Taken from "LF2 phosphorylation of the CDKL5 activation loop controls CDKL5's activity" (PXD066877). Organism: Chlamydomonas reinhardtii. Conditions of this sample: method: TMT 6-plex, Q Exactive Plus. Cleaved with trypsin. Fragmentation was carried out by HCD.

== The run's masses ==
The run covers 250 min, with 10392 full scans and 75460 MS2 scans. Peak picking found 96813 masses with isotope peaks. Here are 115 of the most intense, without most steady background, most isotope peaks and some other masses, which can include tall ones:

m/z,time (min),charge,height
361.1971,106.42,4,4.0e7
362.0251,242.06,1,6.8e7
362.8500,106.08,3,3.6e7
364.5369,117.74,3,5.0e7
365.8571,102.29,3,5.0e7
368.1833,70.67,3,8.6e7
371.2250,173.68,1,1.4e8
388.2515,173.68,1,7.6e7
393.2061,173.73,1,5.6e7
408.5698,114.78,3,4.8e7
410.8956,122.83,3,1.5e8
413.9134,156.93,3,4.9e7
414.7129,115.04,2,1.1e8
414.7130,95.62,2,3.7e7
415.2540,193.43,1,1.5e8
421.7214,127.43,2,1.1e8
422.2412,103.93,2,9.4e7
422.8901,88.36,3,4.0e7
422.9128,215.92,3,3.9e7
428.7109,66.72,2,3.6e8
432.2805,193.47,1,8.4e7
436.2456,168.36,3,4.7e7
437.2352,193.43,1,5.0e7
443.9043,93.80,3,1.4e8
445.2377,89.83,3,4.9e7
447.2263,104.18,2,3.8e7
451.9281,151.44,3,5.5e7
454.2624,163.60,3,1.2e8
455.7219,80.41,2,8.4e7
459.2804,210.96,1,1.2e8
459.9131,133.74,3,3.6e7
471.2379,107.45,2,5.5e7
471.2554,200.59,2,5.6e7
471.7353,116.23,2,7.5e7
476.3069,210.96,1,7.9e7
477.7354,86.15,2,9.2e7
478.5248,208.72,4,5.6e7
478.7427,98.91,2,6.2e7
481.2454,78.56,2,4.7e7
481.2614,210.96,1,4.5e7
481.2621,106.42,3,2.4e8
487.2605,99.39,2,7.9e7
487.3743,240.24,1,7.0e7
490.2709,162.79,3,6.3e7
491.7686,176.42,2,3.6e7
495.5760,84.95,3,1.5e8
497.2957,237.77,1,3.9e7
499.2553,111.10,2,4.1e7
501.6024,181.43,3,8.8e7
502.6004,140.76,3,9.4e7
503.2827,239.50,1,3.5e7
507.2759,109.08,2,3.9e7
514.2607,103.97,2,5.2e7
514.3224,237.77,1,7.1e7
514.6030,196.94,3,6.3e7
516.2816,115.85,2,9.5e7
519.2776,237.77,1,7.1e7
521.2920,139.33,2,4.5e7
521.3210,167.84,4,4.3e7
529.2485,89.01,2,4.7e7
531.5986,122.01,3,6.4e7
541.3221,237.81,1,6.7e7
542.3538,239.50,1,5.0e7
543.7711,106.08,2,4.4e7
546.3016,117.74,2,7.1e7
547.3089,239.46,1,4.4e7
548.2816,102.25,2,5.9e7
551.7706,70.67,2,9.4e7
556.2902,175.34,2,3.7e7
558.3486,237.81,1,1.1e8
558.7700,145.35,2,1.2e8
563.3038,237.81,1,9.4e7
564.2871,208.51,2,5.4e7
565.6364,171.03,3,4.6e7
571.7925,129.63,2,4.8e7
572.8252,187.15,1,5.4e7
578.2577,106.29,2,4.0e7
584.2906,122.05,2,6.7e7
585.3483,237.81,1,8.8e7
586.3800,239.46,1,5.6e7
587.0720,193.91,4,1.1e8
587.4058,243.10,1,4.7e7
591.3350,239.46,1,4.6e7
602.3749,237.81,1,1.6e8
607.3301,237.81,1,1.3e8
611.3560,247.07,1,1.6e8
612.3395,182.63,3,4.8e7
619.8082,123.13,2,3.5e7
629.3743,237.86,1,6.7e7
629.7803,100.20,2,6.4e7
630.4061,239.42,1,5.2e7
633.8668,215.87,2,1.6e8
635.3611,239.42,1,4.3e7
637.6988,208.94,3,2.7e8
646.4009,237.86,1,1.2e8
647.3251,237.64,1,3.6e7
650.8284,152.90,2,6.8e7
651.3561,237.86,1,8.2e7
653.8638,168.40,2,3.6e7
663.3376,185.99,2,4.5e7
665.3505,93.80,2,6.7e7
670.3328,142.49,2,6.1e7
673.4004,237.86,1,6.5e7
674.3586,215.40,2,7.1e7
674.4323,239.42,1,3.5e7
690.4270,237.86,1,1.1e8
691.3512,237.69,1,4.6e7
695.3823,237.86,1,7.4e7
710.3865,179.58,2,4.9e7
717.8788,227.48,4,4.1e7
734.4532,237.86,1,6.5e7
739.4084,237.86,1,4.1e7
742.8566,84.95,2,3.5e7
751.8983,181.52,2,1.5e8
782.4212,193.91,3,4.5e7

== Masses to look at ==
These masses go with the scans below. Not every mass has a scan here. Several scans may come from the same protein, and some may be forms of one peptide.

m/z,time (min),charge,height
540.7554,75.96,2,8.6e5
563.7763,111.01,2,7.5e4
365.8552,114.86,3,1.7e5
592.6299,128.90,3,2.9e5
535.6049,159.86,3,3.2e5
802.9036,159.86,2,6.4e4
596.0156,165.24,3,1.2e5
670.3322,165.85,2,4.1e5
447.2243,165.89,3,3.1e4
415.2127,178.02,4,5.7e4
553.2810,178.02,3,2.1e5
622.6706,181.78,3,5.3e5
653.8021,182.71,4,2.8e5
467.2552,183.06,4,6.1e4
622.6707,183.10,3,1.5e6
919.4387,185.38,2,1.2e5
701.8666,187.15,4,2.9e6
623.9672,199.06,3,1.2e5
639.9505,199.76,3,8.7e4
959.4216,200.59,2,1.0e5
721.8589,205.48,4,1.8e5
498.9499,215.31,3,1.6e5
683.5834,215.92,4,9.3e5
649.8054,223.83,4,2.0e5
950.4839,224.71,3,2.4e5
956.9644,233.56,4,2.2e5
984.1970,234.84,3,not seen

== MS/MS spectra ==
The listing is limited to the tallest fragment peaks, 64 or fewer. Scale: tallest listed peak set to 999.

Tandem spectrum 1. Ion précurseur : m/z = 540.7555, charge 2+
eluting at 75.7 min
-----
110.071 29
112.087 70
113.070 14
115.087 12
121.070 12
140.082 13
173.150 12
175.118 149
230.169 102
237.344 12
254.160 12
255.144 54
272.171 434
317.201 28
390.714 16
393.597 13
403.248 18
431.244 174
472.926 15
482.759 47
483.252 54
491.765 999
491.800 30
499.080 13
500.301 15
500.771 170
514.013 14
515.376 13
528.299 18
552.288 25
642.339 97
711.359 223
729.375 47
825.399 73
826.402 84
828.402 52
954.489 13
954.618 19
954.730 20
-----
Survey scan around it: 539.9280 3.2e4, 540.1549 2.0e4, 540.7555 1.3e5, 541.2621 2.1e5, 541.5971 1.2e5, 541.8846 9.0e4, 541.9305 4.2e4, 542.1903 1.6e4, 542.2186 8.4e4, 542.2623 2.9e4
Candidate: [+229.1629]-SNPNS[+79.9663]PR
Confidence: 99%
Competing matches: none found
Protein: Uncharacterized protein (CHLRE_12g483800v5, A0A2K3D1M4)
Matched peaks: Imm-R-NH3 = 112.087, y1 = 175.118, whole tag = 230.169, y2-H2O = 254.160, y2-NH3 = 255.144, y2 = 272.171, b1 = 317.201, a2 = 403.248, b2 = 431.244, parent-H3PO4 2+ = 491.765, a3 = 500.301, b3 = 528.299, y5-H3PO4 = 552.288, b4 = 642.339, b5-H3PO4 = 711.359

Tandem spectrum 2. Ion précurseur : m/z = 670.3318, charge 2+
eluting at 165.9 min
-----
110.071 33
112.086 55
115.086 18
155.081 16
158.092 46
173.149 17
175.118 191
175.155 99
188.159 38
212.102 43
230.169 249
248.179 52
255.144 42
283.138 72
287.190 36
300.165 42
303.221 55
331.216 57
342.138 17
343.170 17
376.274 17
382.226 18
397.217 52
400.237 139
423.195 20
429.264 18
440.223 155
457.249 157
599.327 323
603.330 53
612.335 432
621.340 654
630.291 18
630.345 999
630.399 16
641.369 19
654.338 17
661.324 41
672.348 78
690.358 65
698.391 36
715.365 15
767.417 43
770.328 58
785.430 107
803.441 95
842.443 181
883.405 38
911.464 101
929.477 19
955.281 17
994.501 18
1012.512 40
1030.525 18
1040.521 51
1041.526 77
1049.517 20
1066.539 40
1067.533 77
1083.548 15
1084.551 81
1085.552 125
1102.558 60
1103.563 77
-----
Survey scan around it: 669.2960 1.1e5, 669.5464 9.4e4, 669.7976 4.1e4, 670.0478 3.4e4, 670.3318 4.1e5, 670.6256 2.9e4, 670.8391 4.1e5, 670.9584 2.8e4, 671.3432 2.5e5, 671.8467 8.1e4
Candidate: [+229.1629]-TS[+79.9663]GSGALPGGAR
Confidence: 85%
Competing matches: [+229.1629]-TSGS[+79.9663]GALPGGAR, 15%
The site of the modification is ambiguous.
Protein: Nephrocystin 3-like N-terminal domain-containing protein (CHLRE_10g465650v5, A0A2K3DC79)
Matched peaks (best match): Imm-R-NH3 = 112.086, y1-NH3 = 158.092, y1 = 175.118, PGG internal = 212.102, whole tag = 230.169, PGGA internal = 283.138, a1 = 303.221, b1 = 331.216, y4-NH3 = 343.170, b2-H3PO4 = 400.237, y5-NH3 = 440.223, y5 = 457.249, parent-H3PO4 2+ = 621.340, y7 = 641.369, parent-H2O 2+ = 661.324, b6-H3PO4 = 672.348, y8 = 698.391, y9-H2O = 767.417, b6 = 770.328, y10 = 842.443, b7 = 883.405, y11-H3PO4 = 911.464

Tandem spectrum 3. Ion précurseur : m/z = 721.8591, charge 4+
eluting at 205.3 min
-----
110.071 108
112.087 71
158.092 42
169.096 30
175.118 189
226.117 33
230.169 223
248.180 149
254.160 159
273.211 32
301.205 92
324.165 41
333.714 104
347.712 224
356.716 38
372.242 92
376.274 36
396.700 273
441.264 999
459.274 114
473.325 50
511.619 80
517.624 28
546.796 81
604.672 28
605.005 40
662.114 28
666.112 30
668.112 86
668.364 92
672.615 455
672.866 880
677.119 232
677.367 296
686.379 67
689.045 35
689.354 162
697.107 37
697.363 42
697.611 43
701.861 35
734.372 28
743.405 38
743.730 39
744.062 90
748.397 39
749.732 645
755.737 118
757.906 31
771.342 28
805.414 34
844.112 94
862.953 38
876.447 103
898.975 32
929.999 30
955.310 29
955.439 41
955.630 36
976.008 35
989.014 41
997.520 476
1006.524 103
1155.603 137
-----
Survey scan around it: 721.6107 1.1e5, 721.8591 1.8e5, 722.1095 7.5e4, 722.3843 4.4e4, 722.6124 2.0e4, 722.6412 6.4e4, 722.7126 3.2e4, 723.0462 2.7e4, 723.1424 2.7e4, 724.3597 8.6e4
Candidate: [+229.1629]-AAS[+79.9663]PRPTASAAPSRPLS[+79.9663]AATTAASQR picked at isotope +1
Confidence: 80%
Competing matches: [+229.1629]-AAS[+79.9663]PRPTASAAPS[+79.9663]RPLSAATTAASQR picked at isotope +1, 10%
The site of the modification is ambiguous.
Protein: Uncharacterized protein (CHLRE_12g483800v5, A0A2K3D1M4)
Matched peaks (best match): Imm-R-NH3 = 112.087, y1-NH3 = 158.092, y1 = 175.118, whole tag = 230.169, a1 = 273.211, b1 = 301.205, b5-H3PO4 2+ = 347.712, b2 = 372.242, b5 2+ = 396.700, b3-H3PO4 = 441.264, parent-H3PO4 4+ = 697.107, parent-H3PO4 4+ M+1 = 697.363, parent-H3PO4 4+ M+2 = 697.611, y7 = 734.372, y15-H3PO4 2+ = 748.397, y8 = 805.414, y18-H3PO4 2+ = 862.953, y9 = 876.447, y21-H3PO4 2+ = 997.520, y12-H3PO4 = 1155.603

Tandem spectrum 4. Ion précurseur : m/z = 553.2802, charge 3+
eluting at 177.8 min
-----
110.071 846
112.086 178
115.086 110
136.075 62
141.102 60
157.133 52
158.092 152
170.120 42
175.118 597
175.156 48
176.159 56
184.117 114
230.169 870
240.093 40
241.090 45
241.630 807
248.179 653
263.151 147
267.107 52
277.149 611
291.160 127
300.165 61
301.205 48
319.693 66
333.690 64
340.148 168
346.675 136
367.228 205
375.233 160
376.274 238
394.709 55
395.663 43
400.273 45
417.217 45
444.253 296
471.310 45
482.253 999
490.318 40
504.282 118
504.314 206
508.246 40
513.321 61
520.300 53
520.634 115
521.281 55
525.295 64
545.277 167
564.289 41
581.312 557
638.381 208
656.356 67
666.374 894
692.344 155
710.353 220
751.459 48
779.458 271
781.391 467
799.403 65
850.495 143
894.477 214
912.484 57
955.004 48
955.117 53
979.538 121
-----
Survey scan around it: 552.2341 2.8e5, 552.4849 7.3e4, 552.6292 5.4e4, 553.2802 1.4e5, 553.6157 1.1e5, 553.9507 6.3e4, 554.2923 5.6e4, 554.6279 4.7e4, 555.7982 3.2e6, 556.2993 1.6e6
Candidate: [+229.1629]-HDALLAEHS[+79.9663]SLR
Confidence: 98%
Competing matches: none found
Protein: Uncharacterized protein (CHLRE_12g483800v5, A0A2K3D1M4)
Matched peaks: Imm-H = 110.071, Imm-R-NH3 = 112.086, y1-NH3 = 158.092, y1 = 175.118, b1 2+ = 184.117, whole tag = 230.169, b2 2+ = 241.630, EH internal = 267.107, b3 2+ = 277.149, y5-H3PO4 2+ = 291.160, b4 2+ = 333.690, y5 2+ = 340.148, b1 = 367.228, y3 = 375.233, y6-H2O 2+ = 395.663, y4-H3PO4 = 444.253, b2 = 482.253, y9-H3PO4 2+ = 504.282, a3 = 525.295, y5-H3PO4 = 581.312, a4 = 638.381, b4 = 666.374, y6-H3PO4 = 710.353, a5 = 751.459, b5 = 779.458, y7-H3PO4 = 781.391, b6 = 850.495, y8-H3PO4 = 894.477, b7 = 979.538

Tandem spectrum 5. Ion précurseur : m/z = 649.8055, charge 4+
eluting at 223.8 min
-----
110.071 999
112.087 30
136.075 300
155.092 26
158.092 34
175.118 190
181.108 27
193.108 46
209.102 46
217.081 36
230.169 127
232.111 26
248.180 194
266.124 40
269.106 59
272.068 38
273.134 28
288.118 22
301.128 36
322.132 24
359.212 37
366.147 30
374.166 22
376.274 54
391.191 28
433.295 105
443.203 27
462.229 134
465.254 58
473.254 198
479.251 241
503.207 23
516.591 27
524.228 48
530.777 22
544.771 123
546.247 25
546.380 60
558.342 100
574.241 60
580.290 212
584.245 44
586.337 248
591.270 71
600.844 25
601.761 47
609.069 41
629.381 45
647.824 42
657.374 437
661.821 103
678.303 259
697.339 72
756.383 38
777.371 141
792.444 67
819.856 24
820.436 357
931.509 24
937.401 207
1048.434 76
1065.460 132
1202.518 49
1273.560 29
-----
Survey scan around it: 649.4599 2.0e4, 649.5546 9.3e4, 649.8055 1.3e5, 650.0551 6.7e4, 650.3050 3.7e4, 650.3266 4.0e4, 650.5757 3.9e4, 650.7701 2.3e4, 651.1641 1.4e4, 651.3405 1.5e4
Candidate: [+229.1629]-ENIAYHMAYAHQC[+57.0215]VSEASER picked at isotope +1
Confidence: 99%
Competing matches: none found
Protein: Dynein beta chain, flagellar outer arm (ODA4, Q39565)
Matched peaks: Imm-H = 110.071, Imm-R-NH3 = 112.087, Imm-Y = 136.075, y1-NH3 = 158.092, y1 = 175.118, AH-CO internal = 181.108, AH internal = 209.102, SE internal = 217.081, whole tag = 230.169, HQ internal = 266.124, HM internal = 269.106, YH-CO internal = 273.134, SEA internal = 288.118, YH internal = 301.128, b1 = 359.212, MAY internal = 366.147, y3-NH3 = 374.166, y3 = 391.191, AYAH internal = 443.203, y4 = 462.229, b2 = 473.254, b6 2+ = 479.251, AYHM internal = 503.207, y9-H2O 2+ = 524.228, b7 2+ = 544.771, a3 = 558.342, y5-NH3 = 574.241, b8 2+ = 580.290, b3 = 586.337, y5 = 591.270, y10 2+ = 601.761, a4 = 629.381, b4 = 657.374, b9 2+ = 661.821, y6 = 678.303, b10 2+ = 697.339, y7 = 777.371, a5 = 792.444, y14 2+ = 819.856, b5 = 820.436, y8 = 937.401, y9-NH3 = 1048.434, y9 = 1065.460, y10 = 1202.518, y11 = 1273.560

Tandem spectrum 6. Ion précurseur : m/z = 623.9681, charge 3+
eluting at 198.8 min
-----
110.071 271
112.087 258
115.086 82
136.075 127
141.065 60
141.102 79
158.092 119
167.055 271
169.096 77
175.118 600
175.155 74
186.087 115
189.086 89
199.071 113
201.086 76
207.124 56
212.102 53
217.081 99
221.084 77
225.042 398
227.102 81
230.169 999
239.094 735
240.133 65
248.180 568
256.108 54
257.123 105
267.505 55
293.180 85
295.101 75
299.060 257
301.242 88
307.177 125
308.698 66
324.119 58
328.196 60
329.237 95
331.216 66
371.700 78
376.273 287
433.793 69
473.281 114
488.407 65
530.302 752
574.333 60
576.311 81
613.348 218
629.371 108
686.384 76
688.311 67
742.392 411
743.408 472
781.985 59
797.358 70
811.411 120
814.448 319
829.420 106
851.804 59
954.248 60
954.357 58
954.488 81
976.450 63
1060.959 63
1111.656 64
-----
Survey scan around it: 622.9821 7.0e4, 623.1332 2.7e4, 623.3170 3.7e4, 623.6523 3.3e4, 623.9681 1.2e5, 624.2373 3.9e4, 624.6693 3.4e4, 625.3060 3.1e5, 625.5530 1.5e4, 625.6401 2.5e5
Candidate: [+229.1629]-VTGS[+79.9663]GESEAGGVGGAAVR
Confidence: 60%
Competing matches: [+229.1629]-VT[+79.9663]GSGESEAGGVGGAAVR, 40%
The site of the modification is ambiguous.
Protein: Uncharacterized protein (CHLRE_12g483800v5, A0A2K3D1M4)
Matched peaks (best match): Imm-R-NH3 = 112.087, y1-NH3 = 158.092, y1 = 175.118, AGG internal = 186.087, whole tag = 230.169, GGAA internal = 257.123, a1 = 301.242, y3-NH3 = 328.196, b1 = 329.237, y5 = 473.281, y6 = 530.302, b5-H3PO4 = 613.348, y7 = 629.371, y8 = 686.384, b6-H3PO4 = 742.392, y9 = 743.408, y10 = 814.448, b7-H3PO4 = 829.420

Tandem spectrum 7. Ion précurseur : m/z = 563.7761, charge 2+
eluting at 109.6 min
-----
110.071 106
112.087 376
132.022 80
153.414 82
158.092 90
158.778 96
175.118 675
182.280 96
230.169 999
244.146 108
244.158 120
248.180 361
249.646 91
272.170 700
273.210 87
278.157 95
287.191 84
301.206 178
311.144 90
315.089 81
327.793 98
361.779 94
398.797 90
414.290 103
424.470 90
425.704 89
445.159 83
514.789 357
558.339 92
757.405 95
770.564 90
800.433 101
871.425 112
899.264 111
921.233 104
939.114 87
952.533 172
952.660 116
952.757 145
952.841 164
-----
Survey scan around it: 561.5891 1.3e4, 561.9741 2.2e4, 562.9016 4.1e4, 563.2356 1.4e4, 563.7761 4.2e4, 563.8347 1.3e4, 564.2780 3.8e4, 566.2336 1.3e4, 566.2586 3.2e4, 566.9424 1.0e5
Candidate: unassigned

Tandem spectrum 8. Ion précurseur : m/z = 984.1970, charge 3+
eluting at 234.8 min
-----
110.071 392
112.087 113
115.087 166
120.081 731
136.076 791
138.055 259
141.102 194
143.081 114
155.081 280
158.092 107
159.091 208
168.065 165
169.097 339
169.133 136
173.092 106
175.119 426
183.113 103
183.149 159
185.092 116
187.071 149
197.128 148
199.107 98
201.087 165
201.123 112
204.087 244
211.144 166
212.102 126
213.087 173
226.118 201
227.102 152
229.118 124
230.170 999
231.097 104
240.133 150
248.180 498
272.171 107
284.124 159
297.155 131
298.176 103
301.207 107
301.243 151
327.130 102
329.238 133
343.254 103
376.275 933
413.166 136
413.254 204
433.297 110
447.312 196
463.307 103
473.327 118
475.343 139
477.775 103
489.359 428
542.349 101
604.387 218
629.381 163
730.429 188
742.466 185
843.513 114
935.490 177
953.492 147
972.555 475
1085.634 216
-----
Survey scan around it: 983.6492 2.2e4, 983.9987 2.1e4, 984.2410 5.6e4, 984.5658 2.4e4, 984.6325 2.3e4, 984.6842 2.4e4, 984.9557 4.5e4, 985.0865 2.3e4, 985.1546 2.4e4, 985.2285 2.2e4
Candidate: [+229.1629]-VVNSITELYTFMDTSNSTLDLK[+229.1629] picked at isotope +1
Confidence: 90%
Competing matches: none found
Protein: Dynein beta chain, flagellar outer arm (ODA4, Q39565)
Matched peaks: Imm-F = 120.081, Imm-Y = 136.076, whole tag = 230.170, a1 = 301.243, b1 = 329.238, y1 = 376.275, y2 = 489.359, b3 = 542.349, y3 = 604.387, b4 = 629.381, b5 = 742.466, b6 = 843.513, b7 = 972.555, b8 = 1085.634

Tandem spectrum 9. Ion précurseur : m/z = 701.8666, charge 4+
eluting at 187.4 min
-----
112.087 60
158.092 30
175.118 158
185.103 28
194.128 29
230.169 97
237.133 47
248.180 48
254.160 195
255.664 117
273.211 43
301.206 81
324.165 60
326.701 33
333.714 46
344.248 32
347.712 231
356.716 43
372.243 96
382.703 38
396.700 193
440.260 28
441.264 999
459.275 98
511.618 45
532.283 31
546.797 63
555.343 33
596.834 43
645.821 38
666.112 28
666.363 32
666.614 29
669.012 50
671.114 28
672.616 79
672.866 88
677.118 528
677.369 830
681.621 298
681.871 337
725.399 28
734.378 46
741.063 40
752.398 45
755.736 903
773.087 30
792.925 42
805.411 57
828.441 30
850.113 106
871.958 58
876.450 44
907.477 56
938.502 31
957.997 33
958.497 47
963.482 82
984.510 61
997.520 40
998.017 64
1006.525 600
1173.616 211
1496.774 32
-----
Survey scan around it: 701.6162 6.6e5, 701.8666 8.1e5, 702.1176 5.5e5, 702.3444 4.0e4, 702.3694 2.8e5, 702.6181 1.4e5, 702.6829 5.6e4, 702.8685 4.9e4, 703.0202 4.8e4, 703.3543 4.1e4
Candidate: [+229.1629]-AAS[+79.9663]PRPTASAAPSRPLSAATTAASQR picked at isotope +1
Confidence: 99%
Competing matches: none found
Protein: Uncharacterized protein (CHLRE_12g483800v5, A0A2K3D1M4)
Matched peaks: Imm-R-NH3 = 112.087, y1-NH3 = 158.092, y1 = 175.118, whole tag = 230.169, PR internal = 254.160, a1 = 273.211, b1 = 301.206, a2 = 344.248, b5-H3PO4 2+ = 347.712, b2 = 372.243, b5 2+ = 396.700, b3-H3PO4 = 441.264, y5 = 532.283, b11-H3PO4 2+ = 596.834, b11 2+ = 645.821, parent-H3PO4 4+ = 677.118, parent-H3PO4 4+ M+1 = 677.369, y7 = 734.378, y23 3+ = 755.736, y16 2+ = 792.925, y8 = 805.411, y17 2+ = 828.441, y18 2+ = 871.958, y9 = 876.450, y19 2+ = 907.477, y20 2+ = 957.997, y20 2+ M+1 = 958.497, y10 = 963.482, y21-H2O 2+ = 997.520, y21-NH3 2+ = 998.017, y21 2+ = 1006.525, y12 = 1173.616, y15-NH3 = 1496.774

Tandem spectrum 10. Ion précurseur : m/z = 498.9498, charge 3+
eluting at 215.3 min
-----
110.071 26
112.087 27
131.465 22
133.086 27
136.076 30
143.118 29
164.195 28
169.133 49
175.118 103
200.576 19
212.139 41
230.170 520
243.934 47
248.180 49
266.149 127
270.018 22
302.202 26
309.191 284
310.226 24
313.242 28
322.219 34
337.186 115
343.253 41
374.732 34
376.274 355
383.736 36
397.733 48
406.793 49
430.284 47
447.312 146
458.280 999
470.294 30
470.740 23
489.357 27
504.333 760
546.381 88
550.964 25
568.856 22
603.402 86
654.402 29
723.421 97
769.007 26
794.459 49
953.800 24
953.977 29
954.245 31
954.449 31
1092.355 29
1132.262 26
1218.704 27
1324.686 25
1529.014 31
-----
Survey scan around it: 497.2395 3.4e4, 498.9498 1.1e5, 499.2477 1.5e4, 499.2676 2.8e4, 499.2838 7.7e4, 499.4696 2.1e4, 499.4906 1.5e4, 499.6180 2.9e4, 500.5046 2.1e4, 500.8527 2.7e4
Candidate: no reliable match

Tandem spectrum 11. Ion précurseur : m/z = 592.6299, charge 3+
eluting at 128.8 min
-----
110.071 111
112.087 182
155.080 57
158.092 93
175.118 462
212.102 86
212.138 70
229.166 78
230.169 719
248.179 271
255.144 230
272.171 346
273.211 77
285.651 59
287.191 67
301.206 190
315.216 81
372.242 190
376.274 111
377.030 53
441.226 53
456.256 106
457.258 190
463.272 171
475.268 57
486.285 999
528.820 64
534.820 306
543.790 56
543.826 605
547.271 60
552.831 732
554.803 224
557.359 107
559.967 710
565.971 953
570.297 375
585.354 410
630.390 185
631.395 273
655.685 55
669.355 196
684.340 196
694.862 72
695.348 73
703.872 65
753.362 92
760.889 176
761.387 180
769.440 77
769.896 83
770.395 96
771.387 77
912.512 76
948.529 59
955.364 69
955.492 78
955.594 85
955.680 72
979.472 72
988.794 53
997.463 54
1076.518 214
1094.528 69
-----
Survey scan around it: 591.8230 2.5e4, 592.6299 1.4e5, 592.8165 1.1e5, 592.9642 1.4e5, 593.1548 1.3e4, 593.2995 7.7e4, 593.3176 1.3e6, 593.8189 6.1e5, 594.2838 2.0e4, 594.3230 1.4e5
Candidate: [+229.1629]-AANVPSRS[+79.9663]NPNSPR
Confidence: 98%
Competing matches: none found
Protein: Uncharacterized protein (CHLRE_12g483800v5, A0A2K3D1M4)
Matched peaks: Imm-R-NH3 = 112.087, y1-NH3 = 158.092, y1 = 175.118, NP internal = 212.102, whole tag = 230.169, y2-NH3 = 255.144, y2 = 272.171, a1 = 273.211, y5 2+ = 285.651, b1 = 301.206, b2 = 372.242, b7 2+ = 463.272, b3 = 486.285, y10-H3PO4 2+ = 547.271, b9-H3PO4 2+ = 554.803, a4 = 557.359, parent-H3PO4 3+ = 559.967, y5 = 570.297, b4 = 585.354, y6 = 684.340, b12-H3PO4 2+ = 703.872, y7-H3PO4 = 753.362, b6 = 769.440

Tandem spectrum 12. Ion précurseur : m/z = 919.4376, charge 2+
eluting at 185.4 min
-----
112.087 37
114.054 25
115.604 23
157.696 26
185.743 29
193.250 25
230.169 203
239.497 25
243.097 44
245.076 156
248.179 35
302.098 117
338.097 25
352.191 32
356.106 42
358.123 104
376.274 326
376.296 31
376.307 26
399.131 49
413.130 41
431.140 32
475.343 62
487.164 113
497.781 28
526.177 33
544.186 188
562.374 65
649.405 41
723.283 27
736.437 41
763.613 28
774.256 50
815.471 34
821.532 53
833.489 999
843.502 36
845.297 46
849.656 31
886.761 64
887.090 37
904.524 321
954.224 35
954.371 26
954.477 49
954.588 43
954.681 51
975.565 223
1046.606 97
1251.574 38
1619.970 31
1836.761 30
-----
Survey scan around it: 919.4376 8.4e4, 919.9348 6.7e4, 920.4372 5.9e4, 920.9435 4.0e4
Candidate: [+42.0106]-AEDEGM[+15.9949]TAAAPSSSVK[+229.1629]
Confidence: 99%
Competing matches: none found
Protein: Dynein beta chain, flagellar outer arm (ODA4, Q39565)
Matched peaks: b1 = 114.054, whole tag = 230.169, b2 = 243.097, ED internal = 245.076, DEG internal = 302.098, b3 = 358.123, y1 = 376.274, EDEG internal = 431.140, y2 = 475.343, b4 = 487.164, b5-H2O = 526.177, b5 = 544.186, y3 = 562.374, y4 = 649.405, y5 = 736.437, b7-H2O = 774.256, y6-H2O = 815.471, y6 = 833.489, b8-H2O = 845.297, y7 = 904.524, y8 = 975.565, y9 = 1046.606

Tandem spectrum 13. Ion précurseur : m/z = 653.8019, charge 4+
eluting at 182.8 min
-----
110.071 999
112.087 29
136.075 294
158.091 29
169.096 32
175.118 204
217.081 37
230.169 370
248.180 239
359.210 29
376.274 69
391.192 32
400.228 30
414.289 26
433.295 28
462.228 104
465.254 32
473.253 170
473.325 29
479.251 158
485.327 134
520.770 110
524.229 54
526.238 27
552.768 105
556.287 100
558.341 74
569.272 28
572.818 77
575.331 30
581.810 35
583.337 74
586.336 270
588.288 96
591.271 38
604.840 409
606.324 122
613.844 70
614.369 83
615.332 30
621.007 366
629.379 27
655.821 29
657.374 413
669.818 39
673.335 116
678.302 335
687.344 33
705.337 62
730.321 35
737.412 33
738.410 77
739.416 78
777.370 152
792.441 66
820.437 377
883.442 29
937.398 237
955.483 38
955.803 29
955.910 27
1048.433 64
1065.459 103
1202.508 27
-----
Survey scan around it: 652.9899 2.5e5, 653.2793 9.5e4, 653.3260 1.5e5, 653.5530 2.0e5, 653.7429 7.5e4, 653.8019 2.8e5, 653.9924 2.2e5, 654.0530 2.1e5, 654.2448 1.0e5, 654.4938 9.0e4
Candidate: [+229.1629]-ENIAYHM[+15.9949]AYAHQC[+57.0215]VSEASER picked at isotope +1
Confidence: 99%
Competing matches: none found
Protein: Dynein beta chain, flagellar outer arm (ODA4, Q39565)
Matched peaks: Imm-H = 110.071, Imm-R-NH3 = 112.087, Imm-Y = 136.075, y1-NH3 = 158.091, y1 = 175.118, SE internal = 217.081, whole tag = 230.169, b1 = 359.210, y3 = 391.192, y4 = 462.228, b2 = 473.253, b6 2+ = 479.251, y9-H2O 2+ = 524.229, b7 2+ = 552.768, a3 = 558.341, b3 = 586.336, b8 2+ = 588.288, y5 = 591.271, a4 = 629.379, b4 = 657.374, b9 2+ = 669.818, y6 = 678.302, b10 2+ = 705.337, y7 = 777.370, a5 = 792.441, b5 = 820.437, y8 = 937.398, y9-NH3 = 1048.433, y9 = 1065.459, y10 = 1202.508

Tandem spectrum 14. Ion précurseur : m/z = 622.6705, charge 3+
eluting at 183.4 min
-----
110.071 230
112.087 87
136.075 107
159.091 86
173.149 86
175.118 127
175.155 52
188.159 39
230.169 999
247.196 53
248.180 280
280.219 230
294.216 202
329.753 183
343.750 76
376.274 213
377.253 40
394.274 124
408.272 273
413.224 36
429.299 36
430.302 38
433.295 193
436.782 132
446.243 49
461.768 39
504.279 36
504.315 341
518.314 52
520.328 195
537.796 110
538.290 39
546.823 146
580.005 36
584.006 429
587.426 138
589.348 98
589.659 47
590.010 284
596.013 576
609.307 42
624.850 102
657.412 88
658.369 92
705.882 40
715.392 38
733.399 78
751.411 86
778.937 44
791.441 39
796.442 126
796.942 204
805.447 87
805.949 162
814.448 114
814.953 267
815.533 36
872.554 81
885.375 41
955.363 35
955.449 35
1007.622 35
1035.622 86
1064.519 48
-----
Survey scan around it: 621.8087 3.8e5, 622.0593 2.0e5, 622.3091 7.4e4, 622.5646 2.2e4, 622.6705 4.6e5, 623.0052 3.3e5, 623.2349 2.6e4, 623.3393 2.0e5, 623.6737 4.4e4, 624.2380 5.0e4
Candidate: [+229.1629]-K[+229.1629]VEGYGSS[+79.9663]SGK[+229.1629]
Confidence: 85%
Competing matches: [+229.1629]-K[+229.1629]VEGYGS[+79.9663]SSGK[+229.1629], 15%
The site of the modification is ambiguous.
Protein: Peptidyl-prolyl cis-trans isomerase (cyp1, O65104)
Matched peaks (best match): Imm-Y = 136.075, whole tag = 230.169, b1 2+ = 294.216, b2 2+ = 343.750, y1 = 376.274, b3 2+ = 408.272, y2 = 433.295, b4 2+ = 436.782, b5 2+ = 518.314, y3 = 520.328, b6 2+ = 546.823, b1 = 587.426, y4-H3PO4 = 589.348, parent-H3PO4 3+ = 590.010, b8-H3PO4 2+ = 624.850, y6-H3PO4 = 733.399, b3 = 815.533, b4 = 872.554, a5 = 1007.622, b5 = 1035.622

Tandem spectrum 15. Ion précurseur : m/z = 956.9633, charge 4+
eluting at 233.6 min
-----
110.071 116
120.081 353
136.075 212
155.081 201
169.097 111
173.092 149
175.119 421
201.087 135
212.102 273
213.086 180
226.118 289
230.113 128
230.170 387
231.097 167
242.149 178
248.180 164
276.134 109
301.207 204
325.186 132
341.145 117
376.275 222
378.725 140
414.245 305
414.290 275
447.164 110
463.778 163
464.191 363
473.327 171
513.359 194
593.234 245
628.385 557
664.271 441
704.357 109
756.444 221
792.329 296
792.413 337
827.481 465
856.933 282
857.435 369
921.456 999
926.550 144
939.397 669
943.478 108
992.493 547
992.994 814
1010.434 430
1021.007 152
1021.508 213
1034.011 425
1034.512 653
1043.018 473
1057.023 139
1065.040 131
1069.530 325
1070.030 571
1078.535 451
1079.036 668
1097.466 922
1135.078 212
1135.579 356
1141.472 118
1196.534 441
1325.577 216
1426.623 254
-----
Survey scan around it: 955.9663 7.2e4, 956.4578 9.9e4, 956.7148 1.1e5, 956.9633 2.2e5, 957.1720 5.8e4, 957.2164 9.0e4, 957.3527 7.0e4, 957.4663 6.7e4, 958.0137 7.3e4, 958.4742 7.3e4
Candidate: [+229.1629]-AIVDQAVEAGREDEEAATALQTEVSAFQAEC[+57.0215]ER picked at isotope +2
Confidence: 95%
Competing matches: none found
Protein: Dynein beta chain, flagellar outer arm (ODA4, Q39565)
Matched peaks: Imm-F = 120.081, AT-H2O internal = 155.081, AT internal = 173.092, y1 = 175.119, EA internal = 201.087, QT-H2O internal = 212.102, TE-H2O internal = 213.086, QT internal = 230.113, whole tag = 230.170, TE internal = 231.097, LQ internal = 242.149, FQ internal = 276.134, b1 = 301.207, b2 = 414.290, y3-NH3 = 447.164, y3 = 464.191, b3 = 513.359, y4 = 593.234, b4 = 628.385, y5 = 664.271, b5 = 756.444, y6 = 792.329, b13 2+ = 792.413, b6 = 827.481, b14 2+ = 856.933, b14 2+ M+1 = 857.435, b15 2+ = 921.456, b7 = 926.550, y7 = 939.397, b17 2+ = 992.493, b17 2+ M+1 = 992.994, y8 = 1010.434, b18-H2O 2+ = 1034.011, b18-NH3 2+ = 1034.512, b18 2+ = 1043.018, b19-H2O 2+ = 1069.530, b19-NH3 2+ = 1070.030, b19 2+ = 1078.535, b19 2+ M+1 = 1079.036, y9 = 1097.466, b20 2+ = 1135.078, b20 2+ M+1 = 1135.579, y10 = 1196.534, y11 = 1325.577, y12 = 1426.623

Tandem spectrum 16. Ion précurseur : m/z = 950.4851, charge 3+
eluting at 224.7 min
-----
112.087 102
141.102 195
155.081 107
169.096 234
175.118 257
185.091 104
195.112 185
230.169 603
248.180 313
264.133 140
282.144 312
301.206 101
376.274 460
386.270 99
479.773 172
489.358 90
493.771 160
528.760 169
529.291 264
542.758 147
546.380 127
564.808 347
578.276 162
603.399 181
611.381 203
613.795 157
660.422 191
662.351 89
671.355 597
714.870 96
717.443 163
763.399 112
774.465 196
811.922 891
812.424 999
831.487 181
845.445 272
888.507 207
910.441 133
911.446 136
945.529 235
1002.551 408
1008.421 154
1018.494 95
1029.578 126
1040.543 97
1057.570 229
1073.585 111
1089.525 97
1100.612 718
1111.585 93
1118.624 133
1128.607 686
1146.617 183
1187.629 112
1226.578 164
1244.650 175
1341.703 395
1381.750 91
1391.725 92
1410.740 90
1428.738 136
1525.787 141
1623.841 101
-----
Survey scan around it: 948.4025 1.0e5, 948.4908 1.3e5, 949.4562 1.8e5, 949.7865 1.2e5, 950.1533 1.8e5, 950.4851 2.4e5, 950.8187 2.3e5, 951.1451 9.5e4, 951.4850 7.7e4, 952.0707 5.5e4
Candidate: [+229.1629]-RVGS[+79.9663]GGNFAAPPSPGGGAGGGGGGGGGLK[+229.1629] picked at isotope +1
Confidence: 99%
Competing matches: none found
Protein: Nephrocystin 3-like N-terminal domain-containing protein (CHLRE_10g465650v5, A0A2K3DC79)
Matched peaks: Imm-R-NH3 = 112.087, AP-CO internal = 141.102, PG internal = 155.081, AP internal = 169.096, PS internal = 185.091, PP internal = 195.112, whole tag = 230.169, PPS-H2O internal = 264.133, PPS internal = 282.144, y1 = 376.274, b1 = 386.270, y2 = 489.358, b8-H3PO4 2+ = 493.771, b9-H3PO4 2+ = 529.291, b8 2+ = 542.758, y3 = 546.380, b10-H3PO4 2+ = 564.808, b9 2+ = 578.276, y4 = 603.399, b4-H3PO4 = 611.381, b10 2+ = 613.795, y5 = 660.422, y16 2+ = 671.355, y17 2+ = 714.870, y6 = 717.443, y18 2+ = 763.399, y7 = 774.465, y19 2+ = 811.922, y19 2+ M+1 = 812.424, y8 = 831.487, y9 = 888.507, y10 = 945.529, y11 = 1002.551, b9-H3PO4 = 1057.570, y12 = 1073.585, b10-H3PO4 = 1128.607, y14 = 1187.629, b10 = 1226.578, y15 = 1244.650, y16 = 1341.703, y17 = 1428.738, y18 = 1525.787

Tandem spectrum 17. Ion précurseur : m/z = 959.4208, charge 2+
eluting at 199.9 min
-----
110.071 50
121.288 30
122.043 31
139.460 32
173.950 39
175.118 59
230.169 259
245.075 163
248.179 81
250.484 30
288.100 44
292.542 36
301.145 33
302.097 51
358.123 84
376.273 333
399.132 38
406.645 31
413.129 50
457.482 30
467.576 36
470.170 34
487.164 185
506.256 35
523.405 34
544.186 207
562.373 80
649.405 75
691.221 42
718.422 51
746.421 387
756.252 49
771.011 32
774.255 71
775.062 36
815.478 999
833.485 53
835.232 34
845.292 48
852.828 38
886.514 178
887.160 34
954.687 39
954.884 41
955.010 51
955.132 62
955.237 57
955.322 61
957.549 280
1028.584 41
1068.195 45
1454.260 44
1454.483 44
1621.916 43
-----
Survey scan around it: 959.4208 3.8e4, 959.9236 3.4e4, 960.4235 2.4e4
Relative to scan 12, this peptide measures about 79.97 Da heavier. Recurring here: scan 12's b3, b4, b5, y1, y3 and y4.
Candidate: [+42.0106]-AEDEGM[+15.9949]TAAAPS[+79.9663]SSVK[+229.1629]
Confidence: 95%
Competing matches: none found
Protein: Dynein beta chain, flagellar outer arm (ODA4, Q39565)
Matched peaks: whole tag = 230.169, ED internal = 245.075, DEG internal = 302.097, b3 = 358.123, y1 = 376.273, b4 = 487.164, b5 = 544.186, y3 = 562.373, y4 = 649.405, b6 = 691.221, y5-H3PO4 = 718.422, b7-H2O = 774.255, y6-H3PO4 = 815.478, b8-H2O = 845.292, y7-H3PO4 = 886.514, y8-H3PO4 = 957.549, y9-H3PO4 = 1028.584

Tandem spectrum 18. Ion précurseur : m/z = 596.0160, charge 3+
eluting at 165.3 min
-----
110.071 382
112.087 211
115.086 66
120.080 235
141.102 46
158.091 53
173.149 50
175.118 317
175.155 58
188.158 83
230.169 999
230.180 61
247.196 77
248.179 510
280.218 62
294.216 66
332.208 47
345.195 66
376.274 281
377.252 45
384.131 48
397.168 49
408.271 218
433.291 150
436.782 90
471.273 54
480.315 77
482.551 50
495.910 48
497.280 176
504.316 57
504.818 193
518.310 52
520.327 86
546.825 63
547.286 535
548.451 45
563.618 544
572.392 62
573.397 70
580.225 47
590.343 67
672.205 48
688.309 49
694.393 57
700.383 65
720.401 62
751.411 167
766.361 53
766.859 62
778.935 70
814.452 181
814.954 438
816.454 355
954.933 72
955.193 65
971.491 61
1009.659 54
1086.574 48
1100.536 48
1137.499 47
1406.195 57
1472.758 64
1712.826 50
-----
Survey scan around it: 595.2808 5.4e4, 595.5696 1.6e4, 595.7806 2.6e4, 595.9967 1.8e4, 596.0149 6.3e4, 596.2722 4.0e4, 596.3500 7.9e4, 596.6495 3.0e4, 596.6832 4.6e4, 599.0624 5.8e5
Relative to scan 14, the neutral mass is about 79.96 Da lighter. Shared peaks include scan 14's b1 2+, b3 2+, b4 2+, b5 2+, b6 2+, y1, y2 and y3.
Candidate: [+229.1629]-K[+229.1629]VEGYGSSSGK[+229.1629]
Confidence: 99%
Competing matches: none found
Protein: Peptidyl-prolyl cis-trans isomerase (cyp1, O65104)
Matched peaks: whole tag = 230.169, b1 2+ = 294.216, y1 = 376.274, b3 2+ = 408.271, y2 = 433.291, b4 2+ = 436.782, b5 2+ = 518.310, y3 = 520.327, b6 2+ = 546.825, b7 2+ = 590.343, y5 = 694.393, y6 = 751.411, y8 = 971.491, y9 = 1100.536

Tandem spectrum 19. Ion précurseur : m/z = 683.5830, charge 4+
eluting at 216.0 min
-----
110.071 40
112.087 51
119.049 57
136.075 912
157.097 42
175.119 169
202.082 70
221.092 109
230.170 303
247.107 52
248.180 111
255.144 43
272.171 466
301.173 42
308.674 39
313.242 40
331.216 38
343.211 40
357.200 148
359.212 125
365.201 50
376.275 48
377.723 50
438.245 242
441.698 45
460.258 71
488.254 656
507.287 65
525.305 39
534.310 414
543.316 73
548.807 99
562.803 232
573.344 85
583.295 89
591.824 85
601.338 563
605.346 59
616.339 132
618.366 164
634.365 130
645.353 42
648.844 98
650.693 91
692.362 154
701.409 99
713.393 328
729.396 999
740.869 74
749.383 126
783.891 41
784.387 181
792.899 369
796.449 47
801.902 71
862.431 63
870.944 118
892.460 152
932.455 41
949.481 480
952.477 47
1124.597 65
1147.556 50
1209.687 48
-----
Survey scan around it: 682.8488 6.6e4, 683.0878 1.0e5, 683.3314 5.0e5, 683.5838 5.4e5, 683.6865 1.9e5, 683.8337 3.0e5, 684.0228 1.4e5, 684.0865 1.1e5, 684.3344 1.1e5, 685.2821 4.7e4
Candidate: no peptide assigned

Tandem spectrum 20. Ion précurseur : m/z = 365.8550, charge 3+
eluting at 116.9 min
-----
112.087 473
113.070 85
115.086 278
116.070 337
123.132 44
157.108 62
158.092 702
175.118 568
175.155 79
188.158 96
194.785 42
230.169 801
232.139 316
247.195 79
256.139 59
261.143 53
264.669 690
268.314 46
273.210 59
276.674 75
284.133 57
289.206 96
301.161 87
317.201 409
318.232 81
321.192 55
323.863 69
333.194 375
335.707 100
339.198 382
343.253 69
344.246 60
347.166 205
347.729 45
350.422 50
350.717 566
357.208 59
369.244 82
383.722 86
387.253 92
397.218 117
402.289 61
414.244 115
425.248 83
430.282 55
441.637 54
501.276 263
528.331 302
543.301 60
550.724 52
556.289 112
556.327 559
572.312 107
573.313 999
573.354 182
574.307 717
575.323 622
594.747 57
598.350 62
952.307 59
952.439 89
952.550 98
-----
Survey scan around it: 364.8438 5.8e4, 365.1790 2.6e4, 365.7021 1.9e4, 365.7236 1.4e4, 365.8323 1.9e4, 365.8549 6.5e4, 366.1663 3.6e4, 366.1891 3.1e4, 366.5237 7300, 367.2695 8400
Candidate: none found

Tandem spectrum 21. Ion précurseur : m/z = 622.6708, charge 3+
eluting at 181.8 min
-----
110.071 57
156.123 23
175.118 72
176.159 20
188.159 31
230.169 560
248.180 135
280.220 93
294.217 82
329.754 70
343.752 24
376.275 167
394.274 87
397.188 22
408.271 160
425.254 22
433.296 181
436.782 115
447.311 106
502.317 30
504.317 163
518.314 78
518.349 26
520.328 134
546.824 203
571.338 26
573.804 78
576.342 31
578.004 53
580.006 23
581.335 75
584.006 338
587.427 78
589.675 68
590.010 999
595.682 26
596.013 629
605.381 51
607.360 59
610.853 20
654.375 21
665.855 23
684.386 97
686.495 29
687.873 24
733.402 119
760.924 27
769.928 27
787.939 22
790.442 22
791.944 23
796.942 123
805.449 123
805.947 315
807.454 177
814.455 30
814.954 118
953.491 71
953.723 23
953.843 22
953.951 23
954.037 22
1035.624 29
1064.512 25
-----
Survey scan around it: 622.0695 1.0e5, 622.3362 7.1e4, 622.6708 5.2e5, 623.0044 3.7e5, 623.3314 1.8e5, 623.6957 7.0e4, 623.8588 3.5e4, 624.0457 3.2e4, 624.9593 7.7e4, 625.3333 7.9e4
The same precursor as scan 14, but 2 min earlier. A modification may sit on another residue here, which would move the fragments between the two sites. Recurring here: that scan's b3 2+, b4 2+, b5, b5 2+, b6 2+, y1, y2 and y3.
Candidate: [+229.1629]-K[+229.1629]VEGYGS[+79.9663]SSGK[+229.1629]
Confidence: 99%
Competing matches: none found
Protein: Peptidyl-prolyl cis-trans isomerase (cyp1, O65104)
Matched peaks: whole tag = 230.169, b1 2+ = 294.217, b2 2+ = 343.752, y1 = 376.275, b3 2+ = 408.271, y2 = 433.296, b4 2+ = 436.782, y3-H2O = 502.317, b5 2+ = 518.314, y3 = 520.328, b6 2+ = 546.824, b7-H3PO4 2+ = 581.335, b1 = 587.427, parent-H3PO4 3+ = 590.010, y4 = 607.360, b2 = 686.495, y6-H3PO4 = 733.402, y8-H3PO4 = 953.491, b5 = 1035.624

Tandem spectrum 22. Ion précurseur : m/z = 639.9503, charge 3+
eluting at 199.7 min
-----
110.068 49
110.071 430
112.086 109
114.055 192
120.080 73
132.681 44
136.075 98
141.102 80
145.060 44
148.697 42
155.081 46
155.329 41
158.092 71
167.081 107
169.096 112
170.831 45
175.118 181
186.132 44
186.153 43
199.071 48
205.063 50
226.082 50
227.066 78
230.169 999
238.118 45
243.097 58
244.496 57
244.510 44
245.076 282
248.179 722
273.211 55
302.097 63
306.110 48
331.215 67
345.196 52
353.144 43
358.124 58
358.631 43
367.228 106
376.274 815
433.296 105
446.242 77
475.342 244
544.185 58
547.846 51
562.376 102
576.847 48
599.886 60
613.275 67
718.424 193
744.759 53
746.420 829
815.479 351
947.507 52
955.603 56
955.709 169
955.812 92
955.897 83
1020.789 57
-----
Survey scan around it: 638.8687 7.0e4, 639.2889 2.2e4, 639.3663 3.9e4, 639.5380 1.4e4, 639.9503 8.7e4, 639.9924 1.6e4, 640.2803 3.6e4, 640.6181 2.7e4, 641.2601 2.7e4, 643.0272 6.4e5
The same neutral mass as scan 17, in a different charge state and at about the same time. The peaks in common include that scan's b3, b5, y1 and y3.
Candidate: [+42.0106]-AEDEGM[+15.9949]TAAAPS[+79.9663]SSVK[+229.1629]
Confidence: 55%
Competing matches: [+42.0106]-AEDEGM[+15.9949]TAAAPSS[+79.9663]SVK[+229.1629], 40%
The site of the modification is ambiguous.
Protein: Dynein beta chain, flagellar outer arm (ODA4, Q39565)
Matched peaks (best match): b1 = 114.055, whole tag = 230.169, b2 = 243.097, DEG internal = 302.097, GM[+15.9949]T internal = 306.110, b3 = 358.124, y1 = 376.274, y2 = 475.342, b5 = 544.185, y3 = 562.376, y5-H3PO4 = 718.424, y6-H3PO4 = 815.479

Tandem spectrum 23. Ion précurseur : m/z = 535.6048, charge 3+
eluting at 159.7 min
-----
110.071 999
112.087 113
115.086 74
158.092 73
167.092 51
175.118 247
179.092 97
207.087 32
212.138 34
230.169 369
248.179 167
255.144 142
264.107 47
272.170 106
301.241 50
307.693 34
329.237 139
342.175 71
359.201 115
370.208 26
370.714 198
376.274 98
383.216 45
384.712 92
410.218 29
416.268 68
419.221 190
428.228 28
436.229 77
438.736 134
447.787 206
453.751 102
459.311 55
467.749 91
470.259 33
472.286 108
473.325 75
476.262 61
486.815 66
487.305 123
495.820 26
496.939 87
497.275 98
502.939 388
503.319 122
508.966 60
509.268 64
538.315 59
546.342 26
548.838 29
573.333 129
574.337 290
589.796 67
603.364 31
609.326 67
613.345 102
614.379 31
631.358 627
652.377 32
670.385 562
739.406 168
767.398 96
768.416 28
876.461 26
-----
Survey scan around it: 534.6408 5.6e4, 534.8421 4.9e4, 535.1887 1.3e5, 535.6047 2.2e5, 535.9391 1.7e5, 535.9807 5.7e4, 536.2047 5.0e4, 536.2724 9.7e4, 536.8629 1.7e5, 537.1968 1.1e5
Candidate: [+229.1629]-VSASGHS[+79.9663]PTISPR
Confidence: 99%
Competing matches: none found
Protein: Nephrocystin 3-like N-terminal domain-containing protein (CHLRE_10g465650v5, A0A2K3DC79)
Matched peaks: Imm-H = 110.071, Imm-R-NH3 = 112.087, y1-NH3 = 158.092, y1 = 175.118, whole tag = 230.169, y2-NH3 = 255.144, y2 = 272.170, a1 = 301.241, b1 = 329.237, y3-NH3 = 342.175, y3 = 359.201, y7-H3PO4 2+ = 370.208, b6 2+ = 384.712, b2 = 416.268, b7-H3PO4 2+ = 419.221, y8-H3PO4 2+ = 438.736, a3 = 459.311, b8-H3PO4 2+ = 467.749, y4 = 472.286, b3 = 487.305, parent-H3PO4 3+ = 502.939, a4 = 546.342, y5 = 573.333, b4 = 574.337, y12-H3PO4 2+ = 589.796, a5 = 603.364, b5-H2O = 613.345, b5 = 631.358, y6-H2O = 652.377, y6 = 670.385, y7-H3PO4 = 739.406, b6 = 768.416, y8-H3PO4 = 876.461

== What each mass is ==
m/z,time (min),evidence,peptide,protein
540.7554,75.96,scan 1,[+229.1629]-SNPNS[+79.9663]PR,Uncharacterized protein (A0A2K3D1M4)
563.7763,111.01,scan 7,no label,-
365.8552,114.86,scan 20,no label,-
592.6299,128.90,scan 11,[+229.1629]-AANVPSRS[+79.9663]NPNSPR,Uncharacterized protein (A0A2K3D1M4)
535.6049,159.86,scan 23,[+229.1629]-VSASGHS[+79.9663]PTISPR,Nephrocystin 3-like N-terminal domain-containing protein (A0A2K3DC79)
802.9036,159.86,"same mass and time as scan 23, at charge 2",[+229.1629]-VSASGHS[+79.9663]PTISPR,Nephrocystin 3-like N-terminal domain-containing protein (A0A2K3DC79)
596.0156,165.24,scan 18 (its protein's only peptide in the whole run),[+229.1629]-K[+229.1629]VEGYGSSSGK[+229.1629],cyp1 (rests on one peptide)
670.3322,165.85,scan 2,[+229.1629]-TS[+79.9663]GSGALPGGAR (site uncertain),Nephrocystin 3-like N-terminal domain-containing protein (A0A2K3DC79)
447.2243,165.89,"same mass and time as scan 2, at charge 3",[+229.1629]-TS[+79.9663]GSGALPGGAR (site uncertain),Nephrocystin 3-like N-terminal domain-containing protein (A0A2K3DC79)
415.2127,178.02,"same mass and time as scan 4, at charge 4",[+229.1629]-HDALLAEHS[+79.9663]SLR,Uncharacterized protein (A0A2K3D1M4)
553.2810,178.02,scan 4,[+229.1629]-HDALLAEHS[+79.9663]SLR,Uncharacterized protein (A0A2K3D1M4)
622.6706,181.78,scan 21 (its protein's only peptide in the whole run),[+229.1629]-K[+229.1629]VEGYGS[+79.9663]SSGK[+229.1629],cyp1 (rests on one peptide)
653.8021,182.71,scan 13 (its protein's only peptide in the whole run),[+229.1629]-ENIAYHM[+15.9949]AYAHQC[+57.0215]VSEASER picked at isotope +1,ODA4 (rests on one peptide)
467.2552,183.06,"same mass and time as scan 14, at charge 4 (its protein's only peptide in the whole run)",[+229.1629]-K[+229.1629]VEGYGSS[+79.9663]SGK[+229.1629] (site uncertain),cyp1 (rests on one peptide)
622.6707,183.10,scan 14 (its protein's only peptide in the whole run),[+229.1629]-K[+229.1629]VEGYGSS[+79.9663]SGK[+229.1629] (site uncertain),cyp1 (rests on one peptide)
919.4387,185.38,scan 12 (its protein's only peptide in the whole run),[+42.0106]-AEDEGM[+15.9949]TAAAPSSSVK[+229.1629],ODA4 (rests on one peptide)
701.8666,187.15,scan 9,[+229.1629]-AAS[+79.9663]PRPTASAAPSRPLSAATTAASQR picked at isotope +1,Uncharacterized protein (A0A2K3D1M4)
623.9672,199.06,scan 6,[+229.1629]-VTGS[+79.9663]GESEAGGVGGAAVR (site uncertain),Uncharacterized protein (A0A2K3D1M4)
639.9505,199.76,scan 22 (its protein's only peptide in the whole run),[+42.0106]-AEDEGM[+15.9949]TAAAPS[+79.9663]SSVK[+229.1629] (site uncertain),ODA4 (rests on one peptide)
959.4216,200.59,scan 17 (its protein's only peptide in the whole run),[+42.0106]-AEDEGM[+15.9949]TAAAPS[+79.9663]SSVK[+229.1629],ODA4 (rests on one peptide)
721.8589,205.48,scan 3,[+229.1629]-AAS[+79.9663]PRPTASAAPSRPLS[+79.9663]AATTAASQR picked at isotope +1 (site uncertain),Uncharacterized protein (A0A2K3D1M4)
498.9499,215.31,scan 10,no label,-
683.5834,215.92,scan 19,no label,-
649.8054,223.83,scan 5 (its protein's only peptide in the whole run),[+229.1629]-ENIAYHMAYAHQC[+57.0215]VSEASER picked at isotope +1,ODA4 (rests on one peptide)
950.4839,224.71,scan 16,[+229.1629]-RVGS[+79.9663]GGNFAAPPSPGGGAGGGGGGGGGLK[+229.1629] picked at isotope +1,Nephrocystin 3-like N-terminal domain-containing protein (A0A2K3DC79)
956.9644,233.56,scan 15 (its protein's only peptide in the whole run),[+229.1629]-AIVDQAVEAGREDEEAATALQTEVSAFQAEC[+57.0215]ER picked at isotope +2,ODA4 (rests on one peptide)
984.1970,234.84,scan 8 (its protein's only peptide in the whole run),[+229.1629]-VVNSITELYTFMDTSNSTLDLK[+229.1629] picked at isotope +1,ODA4 (rests on one peptide)

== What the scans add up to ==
- Scans 1, 3, 4, 6, 9 and 11: 5 peptides of Uncharacterized protein (CHLRE_12g483800v5, A0A2K3D1M4). These scans cover residues 838-849, 1300-1325, 1377-1394 and 1526-1539 of its 2528 residues.
- Scans 2, 16 and 23: 3 peptides of Nephrocystin 3-like N-terminal domain-containing protein (CHLRE_10g465650v5, A0A2K3DC79). These scans cover residues 34-45, 124-152 and 344-356 of its 2311 residues.
- Scans 5, 8, 12, 13, 15, 17 and 22: 4 peptides of Dynein beta chain, flagellar outer arm (ODA4, Q39565). These scans cover residues 2-17, 1118-1139, 3063-3082 and 3170-3202 of its 4568 residues.